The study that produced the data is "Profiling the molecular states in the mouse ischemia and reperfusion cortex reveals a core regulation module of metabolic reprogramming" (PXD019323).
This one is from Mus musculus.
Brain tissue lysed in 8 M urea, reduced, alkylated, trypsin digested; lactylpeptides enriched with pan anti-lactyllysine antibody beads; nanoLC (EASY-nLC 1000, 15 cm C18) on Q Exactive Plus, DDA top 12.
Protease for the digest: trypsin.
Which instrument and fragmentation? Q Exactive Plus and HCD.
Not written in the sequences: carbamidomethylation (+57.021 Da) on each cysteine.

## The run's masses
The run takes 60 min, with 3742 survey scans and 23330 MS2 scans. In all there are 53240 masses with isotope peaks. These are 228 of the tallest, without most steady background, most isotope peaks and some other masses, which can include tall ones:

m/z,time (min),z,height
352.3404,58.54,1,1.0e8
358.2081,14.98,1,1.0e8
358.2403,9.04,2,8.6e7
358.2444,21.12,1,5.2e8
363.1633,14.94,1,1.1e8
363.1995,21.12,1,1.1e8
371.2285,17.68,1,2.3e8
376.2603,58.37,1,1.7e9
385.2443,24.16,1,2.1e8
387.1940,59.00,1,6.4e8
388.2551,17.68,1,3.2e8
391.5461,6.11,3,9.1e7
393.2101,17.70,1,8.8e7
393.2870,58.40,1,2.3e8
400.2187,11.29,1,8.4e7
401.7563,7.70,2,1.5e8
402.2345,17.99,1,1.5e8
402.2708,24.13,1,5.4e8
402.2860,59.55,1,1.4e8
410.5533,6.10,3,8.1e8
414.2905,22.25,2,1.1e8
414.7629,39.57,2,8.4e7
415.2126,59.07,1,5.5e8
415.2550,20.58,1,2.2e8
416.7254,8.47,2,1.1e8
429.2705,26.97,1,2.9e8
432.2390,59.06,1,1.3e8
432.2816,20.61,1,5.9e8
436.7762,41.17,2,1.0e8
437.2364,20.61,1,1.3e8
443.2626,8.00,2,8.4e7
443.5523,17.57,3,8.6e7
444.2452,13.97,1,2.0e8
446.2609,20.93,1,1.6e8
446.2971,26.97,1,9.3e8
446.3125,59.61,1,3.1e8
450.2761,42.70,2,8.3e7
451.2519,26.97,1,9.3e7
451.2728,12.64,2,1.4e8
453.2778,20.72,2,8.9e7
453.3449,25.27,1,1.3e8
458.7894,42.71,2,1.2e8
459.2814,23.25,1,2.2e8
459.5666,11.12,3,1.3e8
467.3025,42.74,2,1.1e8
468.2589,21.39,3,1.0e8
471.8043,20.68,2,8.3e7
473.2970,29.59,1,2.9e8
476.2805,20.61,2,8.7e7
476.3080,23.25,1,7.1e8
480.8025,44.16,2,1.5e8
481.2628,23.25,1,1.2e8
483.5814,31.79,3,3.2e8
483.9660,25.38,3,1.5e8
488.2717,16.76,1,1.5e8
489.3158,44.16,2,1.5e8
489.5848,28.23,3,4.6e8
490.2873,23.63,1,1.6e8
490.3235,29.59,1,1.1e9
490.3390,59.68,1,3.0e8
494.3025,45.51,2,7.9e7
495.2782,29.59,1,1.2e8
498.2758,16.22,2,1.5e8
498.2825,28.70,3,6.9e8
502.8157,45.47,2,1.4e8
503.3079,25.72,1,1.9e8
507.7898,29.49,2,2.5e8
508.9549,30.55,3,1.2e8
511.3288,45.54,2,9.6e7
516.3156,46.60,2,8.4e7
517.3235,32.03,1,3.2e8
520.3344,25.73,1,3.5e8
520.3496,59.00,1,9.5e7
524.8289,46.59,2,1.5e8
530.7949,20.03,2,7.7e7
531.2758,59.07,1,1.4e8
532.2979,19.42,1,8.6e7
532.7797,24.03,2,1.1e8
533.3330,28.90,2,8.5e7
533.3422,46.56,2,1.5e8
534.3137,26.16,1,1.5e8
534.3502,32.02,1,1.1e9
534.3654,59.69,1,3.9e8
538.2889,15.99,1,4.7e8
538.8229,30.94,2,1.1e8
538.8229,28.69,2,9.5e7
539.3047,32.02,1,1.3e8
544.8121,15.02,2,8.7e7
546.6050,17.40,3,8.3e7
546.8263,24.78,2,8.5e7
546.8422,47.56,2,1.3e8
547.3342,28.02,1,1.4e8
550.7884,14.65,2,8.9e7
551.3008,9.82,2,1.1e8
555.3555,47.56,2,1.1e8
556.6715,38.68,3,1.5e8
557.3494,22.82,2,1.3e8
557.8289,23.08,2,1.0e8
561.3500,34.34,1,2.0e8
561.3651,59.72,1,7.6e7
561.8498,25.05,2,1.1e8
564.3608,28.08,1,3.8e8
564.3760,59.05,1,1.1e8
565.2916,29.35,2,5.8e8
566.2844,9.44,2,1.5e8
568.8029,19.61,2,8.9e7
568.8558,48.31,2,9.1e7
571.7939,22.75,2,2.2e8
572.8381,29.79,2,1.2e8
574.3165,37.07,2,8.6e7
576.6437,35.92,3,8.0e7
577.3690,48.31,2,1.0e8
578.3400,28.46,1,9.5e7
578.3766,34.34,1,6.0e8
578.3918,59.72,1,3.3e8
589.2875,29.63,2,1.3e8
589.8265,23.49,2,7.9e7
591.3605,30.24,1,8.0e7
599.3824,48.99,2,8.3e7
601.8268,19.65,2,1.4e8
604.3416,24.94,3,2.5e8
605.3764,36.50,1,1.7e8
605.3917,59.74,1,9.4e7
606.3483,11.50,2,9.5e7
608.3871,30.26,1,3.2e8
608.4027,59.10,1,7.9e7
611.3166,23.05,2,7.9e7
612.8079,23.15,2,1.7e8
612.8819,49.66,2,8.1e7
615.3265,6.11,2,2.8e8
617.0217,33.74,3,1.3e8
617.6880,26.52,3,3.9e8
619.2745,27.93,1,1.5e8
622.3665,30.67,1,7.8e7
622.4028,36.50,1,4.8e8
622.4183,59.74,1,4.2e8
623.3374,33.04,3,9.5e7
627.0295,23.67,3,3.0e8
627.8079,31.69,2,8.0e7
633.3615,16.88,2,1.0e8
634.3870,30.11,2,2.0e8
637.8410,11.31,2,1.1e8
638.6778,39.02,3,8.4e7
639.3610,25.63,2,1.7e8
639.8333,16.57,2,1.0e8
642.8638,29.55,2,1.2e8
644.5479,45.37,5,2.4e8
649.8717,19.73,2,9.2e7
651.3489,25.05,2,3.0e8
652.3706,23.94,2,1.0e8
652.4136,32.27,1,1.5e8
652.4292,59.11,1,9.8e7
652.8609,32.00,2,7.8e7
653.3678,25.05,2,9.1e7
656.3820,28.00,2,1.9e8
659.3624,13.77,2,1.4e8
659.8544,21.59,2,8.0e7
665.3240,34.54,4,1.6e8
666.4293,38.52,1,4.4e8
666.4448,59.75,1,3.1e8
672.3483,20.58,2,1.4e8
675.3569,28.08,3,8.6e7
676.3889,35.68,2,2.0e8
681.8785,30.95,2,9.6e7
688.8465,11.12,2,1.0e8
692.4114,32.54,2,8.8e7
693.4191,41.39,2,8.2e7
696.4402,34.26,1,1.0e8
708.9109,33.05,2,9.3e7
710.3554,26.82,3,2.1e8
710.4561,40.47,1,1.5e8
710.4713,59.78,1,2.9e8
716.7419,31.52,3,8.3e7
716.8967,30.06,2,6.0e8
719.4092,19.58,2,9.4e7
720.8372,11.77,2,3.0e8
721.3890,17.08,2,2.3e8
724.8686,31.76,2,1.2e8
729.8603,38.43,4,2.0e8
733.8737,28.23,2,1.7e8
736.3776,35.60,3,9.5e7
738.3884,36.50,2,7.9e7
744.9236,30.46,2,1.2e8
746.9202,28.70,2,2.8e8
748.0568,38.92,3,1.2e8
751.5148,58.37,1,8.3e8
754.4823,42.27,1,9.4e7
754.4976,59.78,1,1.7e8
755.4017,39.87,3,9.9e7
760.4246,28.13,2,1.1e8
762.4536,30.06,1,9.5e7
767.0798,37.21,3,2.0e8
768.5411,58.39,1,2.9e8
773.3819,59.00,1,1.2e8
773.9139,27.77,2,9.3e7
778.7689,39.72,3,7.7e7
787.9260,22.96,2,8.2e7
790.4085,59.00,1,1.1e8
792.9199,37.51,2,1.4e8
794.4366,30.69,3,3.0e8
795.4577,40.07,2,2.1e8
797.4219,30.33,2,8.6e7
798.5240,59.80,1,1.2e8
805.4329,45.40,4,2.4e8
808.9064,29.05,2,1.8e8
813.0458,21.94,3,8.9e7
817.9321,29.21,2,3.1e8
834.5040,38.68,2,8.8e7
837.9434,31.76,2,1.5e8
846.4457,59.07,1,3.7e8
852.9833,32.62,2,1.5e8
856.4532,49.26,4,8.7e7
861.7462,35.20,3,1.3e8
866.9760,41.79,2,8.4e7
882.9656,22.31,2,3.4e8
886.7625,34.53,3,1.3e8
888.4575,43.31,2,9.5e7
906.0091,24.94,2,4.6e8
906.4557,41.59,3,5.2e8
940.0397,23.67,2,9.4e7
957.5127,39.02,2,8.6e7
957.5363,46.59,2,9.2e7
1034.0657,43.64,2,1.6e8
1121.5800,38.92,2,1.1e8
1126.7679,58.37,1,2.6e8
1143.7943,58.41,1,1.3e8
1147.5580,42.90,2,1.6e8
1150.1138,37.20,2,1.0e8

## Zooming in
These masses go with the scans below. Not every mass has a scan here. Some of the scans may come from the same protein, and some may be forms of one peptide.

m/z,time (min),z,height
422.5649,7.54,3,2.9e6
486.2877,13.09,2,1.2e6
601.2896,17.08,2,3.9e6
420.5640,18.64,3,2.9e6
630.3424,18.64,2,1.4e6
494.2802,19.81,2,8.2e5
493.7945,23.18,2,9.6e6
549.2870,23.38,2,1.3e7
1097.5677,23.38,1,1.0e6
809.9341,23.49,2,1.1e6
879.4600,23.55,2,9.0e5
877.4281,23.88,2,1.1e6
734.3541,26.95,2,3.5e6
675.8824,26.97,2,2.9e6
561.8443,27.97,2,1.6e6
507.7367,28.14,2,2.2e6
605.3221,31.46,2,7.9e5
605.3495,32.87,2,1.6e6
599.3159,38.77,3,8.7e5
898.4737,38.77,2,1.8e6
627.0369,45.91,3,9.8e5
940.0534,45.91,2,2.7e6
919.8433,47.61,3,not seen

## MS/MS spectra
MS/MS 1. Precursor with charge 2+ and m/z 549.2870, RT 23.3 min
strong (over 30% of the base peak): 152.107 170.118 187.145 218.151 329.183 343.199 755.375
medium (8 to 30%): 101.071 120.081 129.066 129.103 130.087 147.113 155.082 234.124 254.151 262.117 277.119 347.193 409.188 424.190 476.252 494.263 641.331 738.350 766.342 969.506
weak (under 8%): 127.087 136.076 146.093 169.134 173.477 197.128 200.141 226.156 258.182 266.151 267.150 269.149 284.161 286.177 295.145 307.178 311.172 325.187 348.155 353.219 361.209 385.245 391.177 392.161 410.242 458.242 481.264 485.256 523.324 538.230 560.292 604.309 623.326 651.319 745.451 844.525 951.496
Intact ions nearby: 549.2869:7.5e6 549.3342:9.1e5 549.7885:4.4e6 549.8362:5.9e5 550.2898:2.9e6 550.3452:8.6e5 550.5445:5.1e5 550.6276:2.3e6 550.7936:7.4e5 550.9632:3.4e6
Fragment assignments:
755.38 y_6
218.15 y_2
329.18 y_3-H2O
343.20 b_3
641.33 y_5
494.26 y_4
147.11 y_1
129.10 y_1-H2O
409.19 int. NFF
120.08 Imm-F
347.19 y_3
129.07 b_2
476.25 y_4-H2O
969.51 y_7
262.12 int. NF
130.09 y_1-NH3
234.12 int. NF-CO
101.07 a_2
738.35 y_6-NH3
277.12 int. FE
424.19 int. FFE
267.15 int. FF-CO
325.19 b_3-H2O
538.23 int. NFFE
295.15 int. FF
348.16 int. FEA
200.14 y_2-H2O
485.26 y_7²⁺
286.18 int. AK(hib)
604.31 b_5
623.33 y_5-H2O
951.50 y_7-H2O
258.18 int. AK(hib)-CO
Proposed sequence: GAK(hib)NFFEAK
Est. probability: 90%
Alternative assignments: n/a

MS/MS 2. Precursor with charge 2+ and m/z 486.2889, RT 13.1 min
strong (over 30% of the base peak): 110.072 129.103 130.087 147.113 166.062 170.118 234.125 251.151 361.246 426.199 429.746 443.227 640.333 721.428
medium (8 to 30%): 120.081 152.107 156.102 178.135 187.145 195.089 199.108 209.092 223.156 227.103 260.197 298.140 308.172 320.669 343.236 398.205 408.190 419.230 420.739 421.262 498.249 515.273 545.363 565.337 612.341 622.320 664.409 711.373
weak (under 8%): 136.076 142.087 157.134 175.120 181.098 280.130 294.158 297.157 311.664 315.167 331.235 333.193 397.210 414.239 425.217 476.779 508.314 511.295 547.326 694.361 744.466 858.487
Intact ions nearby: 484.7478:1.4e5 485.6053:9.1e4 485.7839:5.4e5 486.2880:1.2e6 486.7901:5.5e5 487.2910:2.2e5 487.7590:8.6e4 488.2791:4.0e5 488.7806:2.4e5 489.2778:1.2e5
Fragment assignments:
429.75 y_7²⁺
147.11 y_1
129.10 y_1-H2O
110.07 Imm-H
721.43 y_6
251.15 b_2
130.09 y_1-NH3
361.25 y_2
223.16 a_2
565.34 y_4
308.17 b_3
664.41 y_5
120.08 Imm-F
343.24 y_2-H2O
419.23 int. GFK(hib)
547.33 y_4-H2O
294.16 int. HGV
858.49 y_7
508.31 y_3
Proposed sequence: IHGVGFK(hib)K
Est. probability: 90%
Alternative assignments: n/a

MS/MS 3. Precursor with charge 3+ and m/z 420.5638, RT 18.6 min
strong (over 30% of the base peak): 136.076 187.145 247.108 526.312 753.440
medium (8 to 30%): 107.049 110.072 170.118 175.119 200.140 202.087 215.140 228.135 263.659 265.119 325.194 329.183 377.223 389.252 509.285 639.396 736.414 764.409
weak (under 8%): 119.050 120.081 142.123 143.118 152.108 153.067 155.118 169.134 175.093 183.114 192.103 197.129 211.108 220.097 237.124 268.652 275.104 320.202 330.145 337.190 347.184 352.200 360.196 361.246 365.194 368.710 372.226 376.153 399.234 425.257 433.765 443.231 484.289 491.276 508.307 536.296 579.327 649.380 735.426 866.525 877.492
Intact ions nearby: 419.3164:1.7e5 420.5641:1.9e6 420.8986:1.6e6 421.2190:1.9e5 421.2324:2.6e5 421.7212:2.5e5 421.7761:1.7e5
Fragment assignments:
136.08 Imm-Y
187.15 int. TI-CO
753.44 y_5
526.31 y_3
639.40 y_4
389.25 y_2
175.12 y_1
263.66 y_3²⁺
200.14 int. IN-CO
265.12 a_2
110.07 Imm-H
377.22 y_5²⁺
736.41 y_5-NH3
215.14 int. TI
228.14 int. IN
509.29 y_3-NH3
329.18 int. TIN
320.20 y_4²⁺
433.77 y_6²⁺
372.23 y_2-NH3
365.19 int. NIH
197.13 int. TI-H2O
352.20 int. HK(hib)
368.71 y_5-NH3²⁺
866.53 y_6
275.10 b_2-H2O
484.29 y_7²⁺
579.33 int. NIHK(hib)
376.15 b_3-H2O
425.26 y_6-NH3²⁺
Proposed sequence: EYTINIHK(hib)R
Est. probability: 90%
Alternative assignments: n/a

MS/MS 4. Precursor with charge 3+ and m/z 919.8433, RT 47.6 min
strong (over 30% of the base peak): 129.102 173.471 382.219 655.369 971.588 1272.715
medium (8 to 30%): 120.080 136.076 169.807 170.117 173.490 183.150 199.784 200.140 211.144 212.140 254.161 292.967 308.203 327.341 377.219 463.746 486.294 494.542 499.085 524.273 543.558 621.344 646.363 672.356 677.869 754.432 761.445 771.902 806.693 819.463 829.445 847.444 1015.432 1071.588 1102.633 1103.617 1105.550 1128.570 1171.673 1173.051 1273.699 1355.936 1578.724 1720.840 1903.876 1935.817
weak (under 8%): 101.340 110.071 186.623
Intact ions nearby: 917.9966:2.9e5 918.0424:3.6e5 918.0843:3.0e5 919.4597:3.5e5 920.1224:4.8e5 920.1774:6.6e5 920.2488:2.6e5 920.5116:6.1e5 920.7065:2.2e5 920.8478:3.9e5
Fragment assignments:
971.59 y_8
382.22 b_4
655.37 b_7-H2O
129.10 y_1-H2O
1272.72 y_11
847.44 b_9
621.34 b_13²⁺
1102.63 y_9
829.45 b_9-H2O
486.29 y_8²⁺
200.14 y_2-H2O
761.45 y_6
754.43 int. PLTK(hib)EV
771.90 b_16²⁺
463.75 b_10-H2O²⁺
677.87 b_14²⁺
Proposed sequence: GAPRPPPSSPPLSIMGLMPLTK(hib)EVAK
Est. probability: 35%
Alternative assignments: n/a

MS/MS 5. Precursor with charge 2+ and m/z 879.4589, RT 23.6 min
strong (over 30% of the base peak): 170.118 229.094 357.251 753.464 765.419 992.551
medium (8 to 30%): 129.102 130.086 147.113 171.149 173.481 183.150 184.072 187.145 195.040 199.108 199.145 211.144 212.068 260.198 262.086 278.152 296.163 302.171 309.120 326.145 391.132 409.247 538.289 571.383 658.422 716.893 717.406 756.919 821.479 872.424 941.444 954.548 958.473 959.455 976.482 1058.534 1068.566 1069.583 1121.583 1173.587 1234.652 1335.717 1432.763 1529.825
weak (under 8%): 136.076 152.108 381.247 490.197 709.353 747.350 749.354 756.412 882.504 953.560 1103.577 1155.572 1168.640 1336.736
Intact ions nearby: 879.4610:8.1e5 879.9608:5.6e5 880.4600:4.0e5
Fragment assignments:
765.42 y_13²⁺
357.25 y_3
229.09 b_2
992.55 y_8
1121.58 y_9
147.11 y_1
1432.76 y_12
212.07 b_2-NH3
183.15 int. PL-CO
538.29 int. PPTLE
571.38 y_4
296.16 int. PPT
211.14 int. PL
1335.72 y_11
129.10 y_1-H2O
658.42 y_5
326.15 b_3
716.89 y_12²⁺
409.25 int. PPTL
309.12 b_3-NH3
199.11 int. PT
1529.83 y_13
260.20 y_2
302.17 int. SK(hib)
821.48 y_6
130.09 y_1-NH3
278.15 int. PPT-H2O
756.92 y_13-H2O²⁺ isotope
136.08 Imm-Y
749.35 b_7-NH3
1103.58 y_9-H2O
756.41 y_13-H2O²⁺
Proposed sequence: NNPPTLEGNYSK(hib)PLK
Est. probability: 90%
Alternative assignments: n/a

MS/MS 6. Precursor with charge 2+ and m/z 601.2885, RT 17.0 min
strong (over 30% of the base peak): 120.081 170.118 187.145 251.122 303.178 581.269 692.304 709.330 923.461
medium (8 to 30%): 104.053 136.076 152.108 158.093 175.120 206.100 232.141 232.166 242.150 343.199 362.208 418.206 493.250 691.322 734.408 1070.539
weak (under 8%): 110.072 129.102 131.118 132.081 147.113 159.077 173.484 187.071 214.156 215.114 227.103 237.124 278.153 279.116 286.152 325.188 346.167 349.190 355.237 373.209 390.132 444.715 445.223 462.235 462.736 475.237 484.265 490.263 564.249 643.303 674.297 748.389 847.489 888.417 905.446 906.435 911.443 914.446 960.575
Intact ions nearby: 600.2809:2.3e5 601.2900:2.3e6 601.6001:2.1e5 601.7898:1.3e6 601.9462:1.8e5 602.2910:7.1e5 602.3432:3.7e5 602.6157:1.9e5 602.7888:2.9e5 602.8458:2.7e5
Fragment assignments:
709.33 y_6
923.46 y_7
251.12 a_2
303.18 y_3
581.27 y_5
120.08 Imm-F
692.30 y_6-NH3
418.21 y_4
104.05 Imm-M
493.25 b_3
1070.54 y_8
175.12 y_1
343.20 int. K(hib)Q
691.32 y_6-H2O
136.08 Imm-Y
158.09 y_1-NH3
362.21 int. FK(hib)
232.14 y_2
905.45 y_7-H2O
462.24 y_7²⁺
906.44 y_7-NH3
279.12 b_2
286.15 y_3-NH3
215.11 y_2-NH3
564.25 y_5-NH3
187.07 int. DA
475.24 b_3-H2O
346.17 y_6-H2O²⁺
159.08 int. DA-CO
Proposed sequence: MFK(hib)QYDAGR
Est. probability: 90%
Alternative assignments: n/a

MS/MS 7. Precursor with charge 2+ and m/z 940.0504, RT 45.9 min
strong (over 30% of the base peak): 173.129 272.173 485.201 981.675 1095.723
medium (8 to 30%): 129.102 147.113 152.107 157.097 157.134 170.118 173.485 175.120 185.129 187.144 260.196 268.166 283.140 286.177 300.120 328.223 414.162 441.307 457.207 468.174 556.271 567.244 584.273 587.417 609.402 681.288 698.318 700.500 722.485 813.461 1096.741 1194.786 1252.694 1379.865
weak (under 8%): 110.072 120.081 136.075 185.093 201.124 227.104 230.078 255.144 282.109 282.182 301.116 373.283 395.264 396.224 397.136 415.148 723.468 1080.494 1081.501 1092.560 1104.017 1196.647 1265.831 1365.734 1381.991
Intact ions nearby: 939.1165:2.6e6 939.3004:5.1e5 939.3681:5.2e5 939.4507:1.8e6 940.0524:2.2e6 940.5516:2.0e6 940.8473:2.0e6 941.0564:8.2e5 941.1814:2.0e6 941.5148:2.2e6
Fragment assignments:
981.68 y_8
173.13 a_2
1095.72 y_9
485.20 int. PSDNA
1194.79 y_10
414.16 int. PSDN
587.42 y_4
700.50 y_5
722.49 int. PAILK(hib)L
300.12 int. PSD
129.10 y_1-H2O
609.40 int. PAILK(hib)
584.27 int. PSDNAV
260.20 y_2
441.31 int. ILK(hib)
147.11 y_1
283.14 int. NPA
1379.87 y_12
395.26 int. PAIL
396.22 int. NPAI
201.12 b_2
373.28 y_3
282.11 int. PSD-H2O
282.18 int. PAI
1265.83 y_11
301.12 int. DNA
Proposed sequence: TVPSDNAVNPAILK(hib)LLK
Est. probability: 90%
Alternative assignments: n/a

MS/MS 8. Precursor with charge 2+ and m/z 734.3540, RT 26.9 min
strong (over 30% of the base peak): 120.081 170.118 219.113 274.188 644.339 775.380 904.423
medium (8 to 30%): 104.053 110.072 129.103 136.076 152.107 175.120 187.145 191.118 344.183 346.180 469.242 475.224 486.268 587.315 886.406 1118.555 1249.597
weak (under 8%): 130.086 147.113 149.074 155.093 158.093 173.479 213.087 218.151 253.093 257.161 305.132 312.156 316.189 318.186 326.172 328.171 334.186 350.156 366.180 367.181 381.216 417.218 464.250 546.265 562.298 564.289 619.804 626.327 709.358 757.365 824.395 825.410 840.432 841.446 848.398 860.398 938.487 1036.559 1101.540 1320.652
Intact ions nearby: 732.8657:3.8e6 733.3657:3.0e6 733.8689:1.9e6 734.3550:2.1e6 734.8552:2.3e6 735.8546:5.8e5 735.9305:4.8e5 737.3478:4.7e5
Fragment assignments:
274.19 y_2
904.42 y_8
775.38 y_7
644.34 y_6
219.11 b_2
120.08 Imm-F
1118.56 y_9
191.12 a_2
175.12 y_1
486.27 y_4
104.05 Imm-M
475.22 int. MK(hib)E
1249.60 y_10
886.41 y_8-H2O
469.24 y_4-NH3
344.18 int. K(hib)E
346.18 int. MK(hib)
587.32 y_5
318.19 int. MK(hib)-CO
316.19 int. K(hib)E-CO
326.17 int. K(hib)E-H2O
312.16 int. PDV
213.09 int. PD
257.16 y_2-NH3
564.29 b_4
417.22 int. AMK(hib)
546.27 int. AMK(hib)E
757.37 y_7-H2O
626.33 y_6-H2O
158.09 y_1-NH3
350.16 b_3
Proposed sequence: FAMK(hib)EMGTPDVR
Est. probability: 90%
Alternative assignments: n/a

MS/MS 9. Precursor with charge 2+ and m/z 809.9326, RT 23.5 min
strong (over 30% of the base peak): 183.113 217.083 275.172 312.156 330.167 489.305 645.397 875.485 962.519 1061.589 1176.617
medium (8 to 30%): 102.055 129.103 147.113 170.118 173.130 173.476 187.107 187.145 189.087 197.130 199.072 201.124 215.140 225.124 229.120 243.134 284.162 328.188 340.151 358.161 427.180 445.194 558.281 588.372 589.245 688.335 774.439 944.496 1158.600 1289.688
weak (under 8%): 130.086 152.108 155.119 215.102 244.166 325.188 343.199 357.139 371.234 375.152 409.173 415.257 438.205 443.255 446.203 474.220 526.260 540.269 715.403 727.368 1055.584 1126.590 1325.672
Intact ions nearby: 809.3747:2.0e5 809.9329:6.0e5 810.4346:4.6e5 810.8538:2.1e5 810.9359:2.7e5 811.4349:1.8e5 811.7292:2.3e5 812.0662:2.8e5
Fragment assignments:
962.52 y_9
312.16 b_3-H2O
489.31 y_4
1176.62 y_11
183.11 b_2-H2O
330.17 b_3
275.17 y_3
1061.59 y_10
645.40 y_6
217.08 int. SE
875.49 y_8
201.12 b_2
102.06 Imm-E
774.44 y_7
445.19 int. SEID
199.07 int. SE-H2O
1289.69 y_12
129.10 y_1-H2O
173.13 a_2
340.15 int. EID-H2O
215.14 int. EI-CO
147.11 y_1
328.19 int. IDV
358.16 int. EID
189.09 int. ST
187.11 int. VS
588.37 y_5
229.12 int. ID
1158.60 y_11-H2O
558.28 b_5
225.12 int. EI-H2O
243.13 int. EI
343.20 int. K(hib)GA
540.27 b_5-H2O
130.09 y_1-NH3
215.10 int. DV
443.26 b_4
415.26 a_4
375.15 int. STEG
Proposed sequence: LSEIDVSTEGVK(hib)GAK
Est. probability: 90%
Alternative assignments: n/a

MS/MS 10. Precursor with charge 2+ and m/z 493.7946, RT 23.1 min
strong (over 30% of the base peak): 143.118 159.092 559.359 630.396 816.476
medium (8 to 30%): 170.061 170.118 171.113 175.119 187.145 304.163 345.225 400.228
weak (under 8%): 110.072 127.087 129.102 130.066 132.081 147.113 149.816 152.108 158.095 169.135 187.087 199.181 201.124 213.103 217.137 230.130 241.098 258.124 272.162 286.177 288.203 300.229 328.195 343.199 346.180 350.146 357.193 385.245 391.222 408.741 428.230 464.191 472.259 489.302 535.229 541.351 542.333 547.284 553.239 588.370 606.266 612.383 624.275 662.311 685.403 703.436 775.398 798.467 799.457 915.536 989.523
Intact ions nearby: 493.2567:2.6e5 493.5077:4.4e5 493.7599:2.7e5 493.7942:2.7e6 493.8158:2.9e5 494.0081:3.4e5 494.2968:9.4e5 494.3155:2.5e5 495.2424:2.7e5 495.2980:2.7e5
Fragment assignments:
816.48 y_6
630.40 y_5
143.12 a_2
159.09 Imm-W
559.36 y_4
345.23 y_3
400.23 y_6-NH3²⁺
175.12 y_1
171.11 b_2
230.13 int. WA-CO
542.33 y_4-NH3
472.26 int. WAK(hib)
158.10 y_1-NH3
343.20 int. AK(hib)G
541.35 y_4-H2O
328.20 y_3-NH3
408.74 y_6²⁺
357.19 b_3
258.12 int. WA
286.18 int. AK(hib)
288.20 y_2
428.23 b_4
385.25 int. K(hib)GI
272.16 int. K(hib)G
915.54 y_7
Proposed sequence: AVWAK(hib)GIR
Est. probability: 90%
Alternative assignments: n/a

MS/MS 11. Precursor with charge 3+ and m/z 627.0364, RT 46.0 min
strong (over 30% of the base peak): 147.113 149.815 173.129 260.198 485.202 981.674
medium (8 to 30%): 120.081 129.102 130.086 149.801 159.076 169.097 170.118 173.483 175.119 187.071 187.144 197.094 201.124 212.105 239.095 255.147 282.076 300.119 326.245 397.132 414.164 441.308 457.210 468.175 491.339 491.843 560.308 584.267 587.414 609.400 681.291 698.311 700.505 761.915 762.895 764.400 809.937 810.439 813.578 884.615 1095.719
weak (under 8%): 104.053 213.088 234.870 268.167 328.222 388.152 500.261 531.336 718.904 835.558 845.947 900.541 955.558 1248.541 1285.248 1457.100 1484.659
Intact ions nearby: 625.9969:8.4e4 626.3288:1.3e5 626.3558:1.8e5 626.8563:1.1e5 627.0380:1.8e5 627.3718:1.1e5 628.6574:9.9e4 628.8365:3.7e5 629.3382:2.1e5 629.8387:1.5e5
The same neutral mass as scan 7, at another charge and at about the same time. The peaks in common include that scan's b_2, y_1, y_2, y_4, y_5, y_8 and y_9.
Fragment assignments:
173.13 a_2
260.20 y_2
485.20 int. PSDNA
147.11 y_1
981.67 y_8
130.09 y_1-NH3
700.51 y_5
813.58 y_6
414.16 int. PSDN
201.12 b_2
587.41 y_4
129.10 y_1-H2O
584.27 int. PSDNAV
187.14 y_3²⁺
1095.72 y_9
441.31 int. ILK(hib)
609.40 int. PAILK(hib)
884.62 y_7
491.34 y_8²⁺
300.12 int. PSD
Proposed sequence: TVPSDNAVNPAILK(hib)LLK
Est. probability: 85%
Alternative assignments: n/a

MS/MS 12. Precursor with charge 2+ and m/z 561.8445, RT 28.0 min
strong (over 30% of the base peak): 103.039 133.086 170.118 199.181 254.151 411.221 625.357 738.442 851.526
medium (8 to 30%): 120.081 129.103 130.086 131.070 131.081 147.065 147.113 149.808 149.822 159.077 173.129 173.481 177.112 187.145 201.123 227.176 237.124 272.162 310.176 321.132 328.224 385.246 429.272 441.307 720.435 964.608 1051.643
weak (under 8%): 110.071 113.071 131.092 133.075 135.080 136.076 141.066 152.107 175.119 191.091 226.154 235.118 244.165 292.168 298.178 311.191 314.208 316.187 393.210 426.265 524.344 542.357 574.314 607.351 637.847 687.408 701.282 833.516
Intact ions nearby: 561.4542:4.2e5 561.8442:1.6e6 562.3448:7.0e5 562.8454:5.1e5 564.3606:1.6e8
Fragment assignments:
738.44 y_5
851.53 y_6
254.15 b_3-H2O
625.36 y_4
411.22 y_3
199.18 int. LL-CO
147.11 y_1
173.13 int. SL-CO
964.61 y_7
310.18 y_2
131.08 a_2
272.16 b_3
159.08 b_2
227.18 int. LL
129.10 y_1-H2O
328.22 int. LK(hib)
201.12 int. SL
429.27 int. LK(hib)T
441.31 int. LLK(hib)
1051.64 y_8
385.25 b_4
130.09 y_1-NH3
720.44 y_5-H2O
607.35 y_4-H2O
316.19 int. K(hib)T
314.21 int. SLL
542.36 int. LLK(hib)T
141.07 b_2-H2O
244.17 a_3
136.08 Imm-Y
298.18 int. K(hib)T-H2O
393.21 y_3-H2O
833.52 y_6-H2O
292.17 y_2-H2O
426.27 y_6²⁺
Proposed sequence: ASLLLK(hib)TYK
Est. probability: 90%
Alternative assignments: n/a

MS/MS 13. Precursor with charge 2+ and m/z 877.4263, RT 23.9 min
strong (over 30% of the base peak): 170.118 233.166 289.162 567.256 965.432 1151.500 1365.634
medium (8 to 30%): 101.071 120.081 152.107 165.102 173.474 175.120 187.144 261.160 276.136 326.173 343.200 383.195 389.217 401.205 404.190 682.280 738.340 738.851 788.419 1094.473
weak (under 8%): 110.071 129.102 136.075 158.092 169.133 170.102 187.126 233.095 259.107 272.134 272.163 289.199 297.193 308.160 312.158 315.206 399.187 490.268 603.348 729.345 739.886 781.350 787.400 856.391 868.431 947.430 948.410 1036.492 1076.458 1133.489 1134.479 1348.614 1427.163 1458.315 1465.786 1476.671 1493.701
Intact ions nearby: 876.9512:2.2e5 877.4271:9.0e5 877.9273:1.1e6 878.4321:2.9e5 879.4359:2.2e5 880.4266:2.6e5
Fragment assignments:
1151.50 y_11
289.16 y_3
965.43 y_9
567.26 y_5
1365.63 y_12
233.17 a_2
120.08 Imm-F
101.07 Imm-Q
261.16 b_2
175.12 y_1
1094.47 y_10
682.28 y_6
276.14 int. FQ
389.22 b_3
343.20 int. QK(hib)
738.34 y_13-H2O²⁺
404.19 y_4
401.21 int. K(hib)GE
383.20 int. K(hib)GE-H2O
603.35 b_4
1076.46 y_10-H2O
490.27 int. FQK(hib)
781.35 y_7
1134.48 y_11-NH3
1476.67 y_13-NH3
272.16 int. K(hib)G
399.19 int. SPVD
868.43 precursor-H2O²⁺
312.16 int. PVD
1493.70 y_13
947.43 y_9-H2O
158.09 y_1-NH3
1133.49 y_11-H2O
315.21 int. QK(hib)-CO
272.13 y_3-NH3
136.08 Imm-Y
948.41 y_9-NH3
1348.61 y_12-NH3
Proposed sequence: IFQK(hib)GESPVDYDGGR
Est. probability: 90%
Alternative assignments: n/a

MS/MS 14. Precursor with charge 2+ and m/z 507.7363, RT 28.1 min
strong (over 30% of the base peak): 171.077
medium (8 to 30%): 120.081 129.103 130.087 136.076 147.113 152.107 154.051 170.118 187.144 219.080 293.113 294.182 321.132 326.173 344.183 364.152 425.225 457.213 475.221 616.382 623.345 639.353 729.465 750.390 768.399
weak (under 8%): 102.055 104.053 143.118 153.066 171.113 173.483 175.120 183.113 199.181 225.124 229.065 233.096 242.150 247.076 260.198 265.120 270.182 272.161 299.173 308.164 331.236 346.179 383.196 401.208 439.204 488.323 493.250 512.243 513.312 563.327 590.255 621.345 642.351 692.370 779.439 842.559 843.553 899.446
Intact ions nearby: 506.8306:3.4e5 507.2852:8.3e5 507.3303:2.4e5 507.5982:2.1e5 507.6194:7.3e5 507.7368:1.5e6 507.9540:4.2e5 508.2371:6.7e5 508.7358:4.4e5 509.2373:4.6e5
Fragment assignments:
219.08 a_2
147.11 y_1
294.18 y_2
768.40 y_5
129.10 y_1-H2O
425.23 y_3
639.35 y_4
130.09 y_1-NH3
475.22 int. MEK(hib)
750.39 y_5-H2O
457.21 int. MEK(hib)-H2O
120.08 Imm-F
247.08 b_2
899.45 y_6
102.06 Imm-E
104.05 Imm-M
229.07 b_2-H2O
493.25 int. K(hib)MF
590.26 b_4
621.35 y_4-H2O
Proposed sequence: DMEK(hib)MFK
Est. probability: 90%
Alternative assignments: n/a

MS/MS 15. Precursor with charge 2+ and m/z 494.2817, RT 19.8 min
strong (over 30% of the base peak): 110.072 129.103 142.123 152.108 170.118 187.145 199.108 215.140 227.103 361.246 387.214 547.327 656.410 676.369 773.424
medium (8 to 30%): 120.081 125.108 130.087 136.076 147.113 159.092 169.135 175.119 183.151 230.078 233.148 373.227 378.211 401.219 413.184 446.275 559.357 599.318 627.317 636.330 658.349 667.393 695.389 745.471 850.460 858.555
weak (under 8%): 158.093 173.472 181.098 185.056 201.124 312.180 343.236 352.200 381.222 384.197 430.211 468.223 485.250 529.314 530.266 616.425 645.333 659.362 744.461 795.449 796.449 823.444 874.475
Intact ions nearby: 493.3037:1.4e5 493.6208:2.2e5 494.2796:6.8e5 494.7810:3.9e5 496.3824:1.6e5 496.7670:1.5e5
Fragment assignments:
387.21 y_5²⁺
187.15 a_2
773.42 y_5
547.33 y_3
676.37 y_4
361.25 y_2
227.10 int. PE
129.10 y_1-H2O
215.14 b_2
199.11 int. TP
413.18 int. PEW
159.09 Imm-W
401.22 int. WK(hib)
627.32 b_5
147.11 y_1
378.21 y_5-H2O²⁺
130.09 y_1-NH3
599.32 a_5
373.23 int. WK(hib)-CO
343.24 y_2-H2O
181.10 int. TP-H2O
874.48 y_6
823.44 b_6-H2O
530.27 int. EWK(hib)
529.31 y_3-H2O
Proposed sequence: LTPEWK(hib)K
Est. probability: 90%
Alternative assignments: n/a

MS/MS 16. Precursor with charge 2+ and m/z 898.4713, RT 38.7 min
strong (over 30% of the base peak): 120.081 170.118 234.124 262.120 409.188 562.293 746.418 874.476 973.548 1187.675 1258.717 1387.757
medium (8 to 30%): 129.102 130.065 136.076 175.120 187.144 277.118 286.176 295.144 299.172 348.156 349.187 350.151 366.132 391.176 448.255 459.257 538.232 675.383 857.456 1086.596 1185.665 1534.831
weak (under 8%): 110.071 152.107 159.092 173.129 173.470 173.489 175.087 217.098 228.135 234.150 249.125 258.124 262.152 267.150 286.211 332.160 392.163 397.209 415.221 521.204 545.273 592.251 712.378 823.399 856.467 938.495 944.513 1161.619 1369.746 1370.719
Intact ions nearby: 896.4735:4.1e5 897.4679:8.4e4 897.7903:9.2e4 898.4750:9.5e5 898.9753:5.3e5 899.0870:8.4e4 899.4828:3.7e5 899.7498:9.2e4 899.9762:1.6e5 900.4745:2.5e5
Fragment assignments:
874.48 y_8
973.55 y_9
234.12 a_2
120.08 Imm-F
1258.72 y_11
1187.68 y_10
746.42 y_7
409.19 b_3
262.12 b_2
1387.76 y_12
562.29 y_5
175.12 y_1
675.38 y_6
349.19 y_3
277.12 int. FE
857.46 y_8-NH3
1534.83 y_13
348.16 int. FEA
299.17 int. VQA
448.26 y_4
538.23 b_4
286.18 int. AK(hib)
295.14 int. FF
391.18 b_3-H2O
415.22 int. EAK(hib)
856.47 y_8-H2O
545.27 y_5-NH3
392.16 b_3-NH3
397.21 int. EAK(hib)-H2O
267.15 int. FF-CO
228.14 int. VQ
521.20 b_4-NH3
262.15 y_2
1369.75 y_12-H2O
823.40 b_6
332.16 y_3-NH3
249.13 int. FE-CO
Proposed sequence: NFFEAK(hib)VQAINVSSR
Est. probability: 90%
Alternative assignments: n/a

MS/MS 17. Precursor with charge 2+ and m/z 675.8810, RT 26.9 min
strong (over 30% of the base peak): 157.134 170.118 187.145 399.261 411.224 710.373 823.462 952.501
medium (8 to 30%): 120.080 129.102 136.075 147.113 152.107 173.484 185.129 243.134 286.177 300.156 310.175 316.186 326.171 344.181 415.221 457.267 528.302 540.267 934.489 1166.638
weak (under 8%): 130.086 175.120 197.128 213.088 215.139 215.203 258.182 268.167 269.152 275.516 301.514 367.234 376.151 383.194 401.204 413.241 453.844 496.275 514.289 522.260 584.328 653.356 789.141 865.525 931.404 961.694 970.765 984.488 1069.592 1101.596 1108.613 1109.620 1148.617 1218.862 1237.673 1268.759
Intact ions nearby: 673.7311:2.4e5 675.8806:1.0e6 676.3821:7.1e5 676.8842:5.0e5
Fragment assignments:
952.50 y_8
823.46 y_7
710.37 y_6
399.26 b_3
157.13 a_2
411.22 y_3
344.18 int. K(hib)E
310.18 y_2
147.11 y_1
934.49 y_8-H2O
540.27 y_4
316.19 int. K(hib)E-CO
1166.64 y_9
129.10 y_1-H2O
286.18 int. AK(hib)
136.08 Imm-Y
185.13 b_2
457.27 int. K(hib)EL
243.13 int. EL
326.17 int. K(hib)E-H2O
415.22 int. AK(hib)E
528.30 b_4
300.16 int. ELG
653.36 y_5
130.09 y_1-NH3
1237.67 y_10
522.26 y_4-H2O
258.18 int. AK(hib)-CO
1148.62 y_9-H2O
401.20 int. GLET
514.29 int. K(hib)ELG
413.24 int. ELGL
215.14 int. EL-CO
Proposed sequence: LAK(hib)ELGLETYK
Est. probability: 90%
Alternative assignments: n/a

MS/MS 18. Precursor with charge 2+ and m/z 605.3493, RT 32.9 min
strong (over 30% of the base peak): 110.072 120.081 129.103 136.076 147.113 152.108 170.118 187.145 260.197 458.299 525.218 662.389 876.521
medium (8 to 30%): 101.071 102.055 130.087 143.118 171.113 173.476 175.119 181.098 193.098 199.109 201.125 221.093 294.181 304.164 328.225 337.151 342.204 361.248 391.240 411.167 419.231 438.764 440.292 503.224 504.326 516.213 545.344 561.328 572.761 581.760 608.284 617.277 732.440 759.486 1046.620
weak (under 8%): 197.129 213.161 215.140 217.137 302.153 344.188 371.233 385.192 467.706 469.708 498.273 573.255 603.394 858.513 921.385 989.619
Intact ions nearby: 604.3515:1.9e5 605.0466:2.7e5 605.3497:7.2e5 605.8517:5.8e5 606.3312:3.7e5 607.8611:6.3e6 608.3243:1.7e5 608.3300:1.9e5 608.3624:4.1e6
Fragment assignments:
136.08 Imm-Y
458.30 y_4
662.39 y_6
876.52 y_7
120.08 Imm-F
147.11 y_1
187.15 int. TI-CO
129.10 y_1-H2O
260.20 y_2
221.09 b_2
130.09 y_1-NH3
1046.62 y_9
419.23 int. K(hib)GF
438.76 y_7²⁺
440.29 y_4-H2O
143.12 int. GI-CO
294.18 y_5-H2O²⁺
181.10 int. PT-H2O
193.10 a_2
199.11 int. PT
328.23 int. IK(hib)
361.25 y_3
171.11 int. GI
197.13 int. TI-H2O
302.15 int. GFP
215.14 int. TI
858.51 y_7-H2O
Proposed sequence: YGIK(hib)GFPTIK
Est. probability: 90%
Alternative assignments: n/a

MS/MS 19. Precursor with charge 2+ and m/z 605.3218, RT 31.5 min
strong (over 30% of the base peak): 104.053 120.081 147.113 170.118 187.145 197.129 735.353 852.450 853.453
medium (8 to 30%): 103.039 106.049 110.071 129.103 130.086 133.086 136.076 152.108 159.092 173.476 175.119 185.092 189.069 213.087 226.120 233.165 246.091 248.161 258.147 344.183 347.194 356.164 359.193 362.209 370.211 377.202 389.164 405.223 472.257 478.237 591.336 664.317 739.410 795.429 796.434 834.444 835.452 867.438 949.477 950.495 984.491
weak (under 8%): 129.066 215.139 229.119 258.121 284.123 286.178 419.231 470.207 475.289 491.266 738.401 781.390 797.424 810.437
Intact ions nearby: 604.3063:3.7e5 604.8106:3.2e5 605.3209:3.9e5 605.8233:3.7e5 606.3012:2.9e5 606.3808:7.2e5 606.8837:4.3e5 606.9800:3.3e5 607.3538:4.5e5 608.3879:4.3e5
Fragment assignments:
104.05 Imm-M
120.08 Imm-F
147.11 y_1
735.35 y_6
233.17 a_2
129.10 y_1-H2O
949.48 y_7
130.09 y_1-NH3
478.24 y_4
472.26 int. K(hib)AW
347.19 y_3
664.32 y_5
159.09 Imm-W
258.15 y_2-H2O
389.16 int. AWM
475.29 b_3
Proposed sequence: LFK(hib)AWMAEK
Est. probability: 90%
Alternative assignments: n/a

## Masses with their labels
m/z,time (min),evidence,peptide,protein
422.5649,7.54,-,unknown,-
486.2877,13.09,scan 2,IHGVGFK(hib)K,Rpl31
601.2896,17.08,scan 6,MFK(hib)QYDAGR,Efhd2
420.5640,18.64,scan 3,EYTINIHK(hib)R,Rpl31
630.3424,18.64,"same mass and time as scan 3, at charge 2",EYTINIHK(hib)R,Rpl31
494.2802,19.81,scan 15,LTPEWK(hib)K,Pdia6
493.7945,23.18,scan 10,AVWAK(hib)GIR,Rpl31
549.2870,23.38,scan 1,GAK(hib)NFFEAK,Efhd2 (or a close relative)
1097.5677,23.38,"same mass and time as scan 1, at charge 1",GAK(hib)NFFEAK,Efhd2 (or a close relative)
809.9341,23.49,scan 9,LSEIDVSTEGVK(hib)GAK,Efhd2
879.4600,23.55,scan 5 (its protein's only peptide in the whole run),NNPPTLEGNYSK(hib)PLK,Stk24 (rests on one peptide)
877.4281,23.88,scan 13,IFQK(hib)GESPVDYDGGR,Pdia6
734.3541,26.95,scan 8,FAMK(hib)EMGTPDVR,Rpl31
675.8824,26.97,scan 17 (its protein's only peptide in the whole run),LAK(hib)ELGLETYK,Maob (rests on one peptide)
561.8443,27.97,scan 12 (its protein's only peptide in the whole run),ASLLLK(hib)TYK,Setd3 (rests on one peptide)
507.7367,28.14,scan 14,DMEK(hib)MFK,Efhd2
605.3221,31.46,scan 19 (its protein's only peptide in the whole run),LFK(hib)AWMAEK,Bzw2 (rests on one peptide)
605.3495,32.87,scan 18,YGIK(hib)GFPTIK,Pdia6
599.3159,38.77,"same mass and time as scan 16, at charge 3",NFFEAK(hib)VQAINVSSR,Efhd2
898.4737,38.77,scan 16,NFFEAK(hib)VQAINVSSR,Efhd2
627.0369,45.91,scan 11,TVPSDNAVNPAILK(hib)LLK,Gabbr2
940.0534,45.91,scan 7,TVPSDNAVNPAILK(hib)LLK,Gabbr2
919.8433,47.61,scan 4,GAPRPPPSSPPLSIMGLMPLTK(hib)EVAK (only a guess),"Gabbr2, if the peptide is right"

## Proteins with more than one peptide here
- Scans 1, 6, 9, 14 and 16: 5 peptides of EF-hand domain-containing protein D2 (Efhd2, Q9D8Y0). These scans cover residues 96-108 and 177-206 of its 240 residues. 1 of the peptides could also come from a close relative.
- Scans 2, 3, 8 and 10: 4 peptides of Large ribosomal subunit protein eL31 (Rpl31, P62900). These scans cover residues 24-40, 52-63 and 71-78 of its 125 residues.
- Scans 13, 15 and 18: 3 peptides of Protein disulfide-isomerase A6 (Pdia6, Q922R8). These scans cover residues 61-67 and 232-256 of its 440 residues.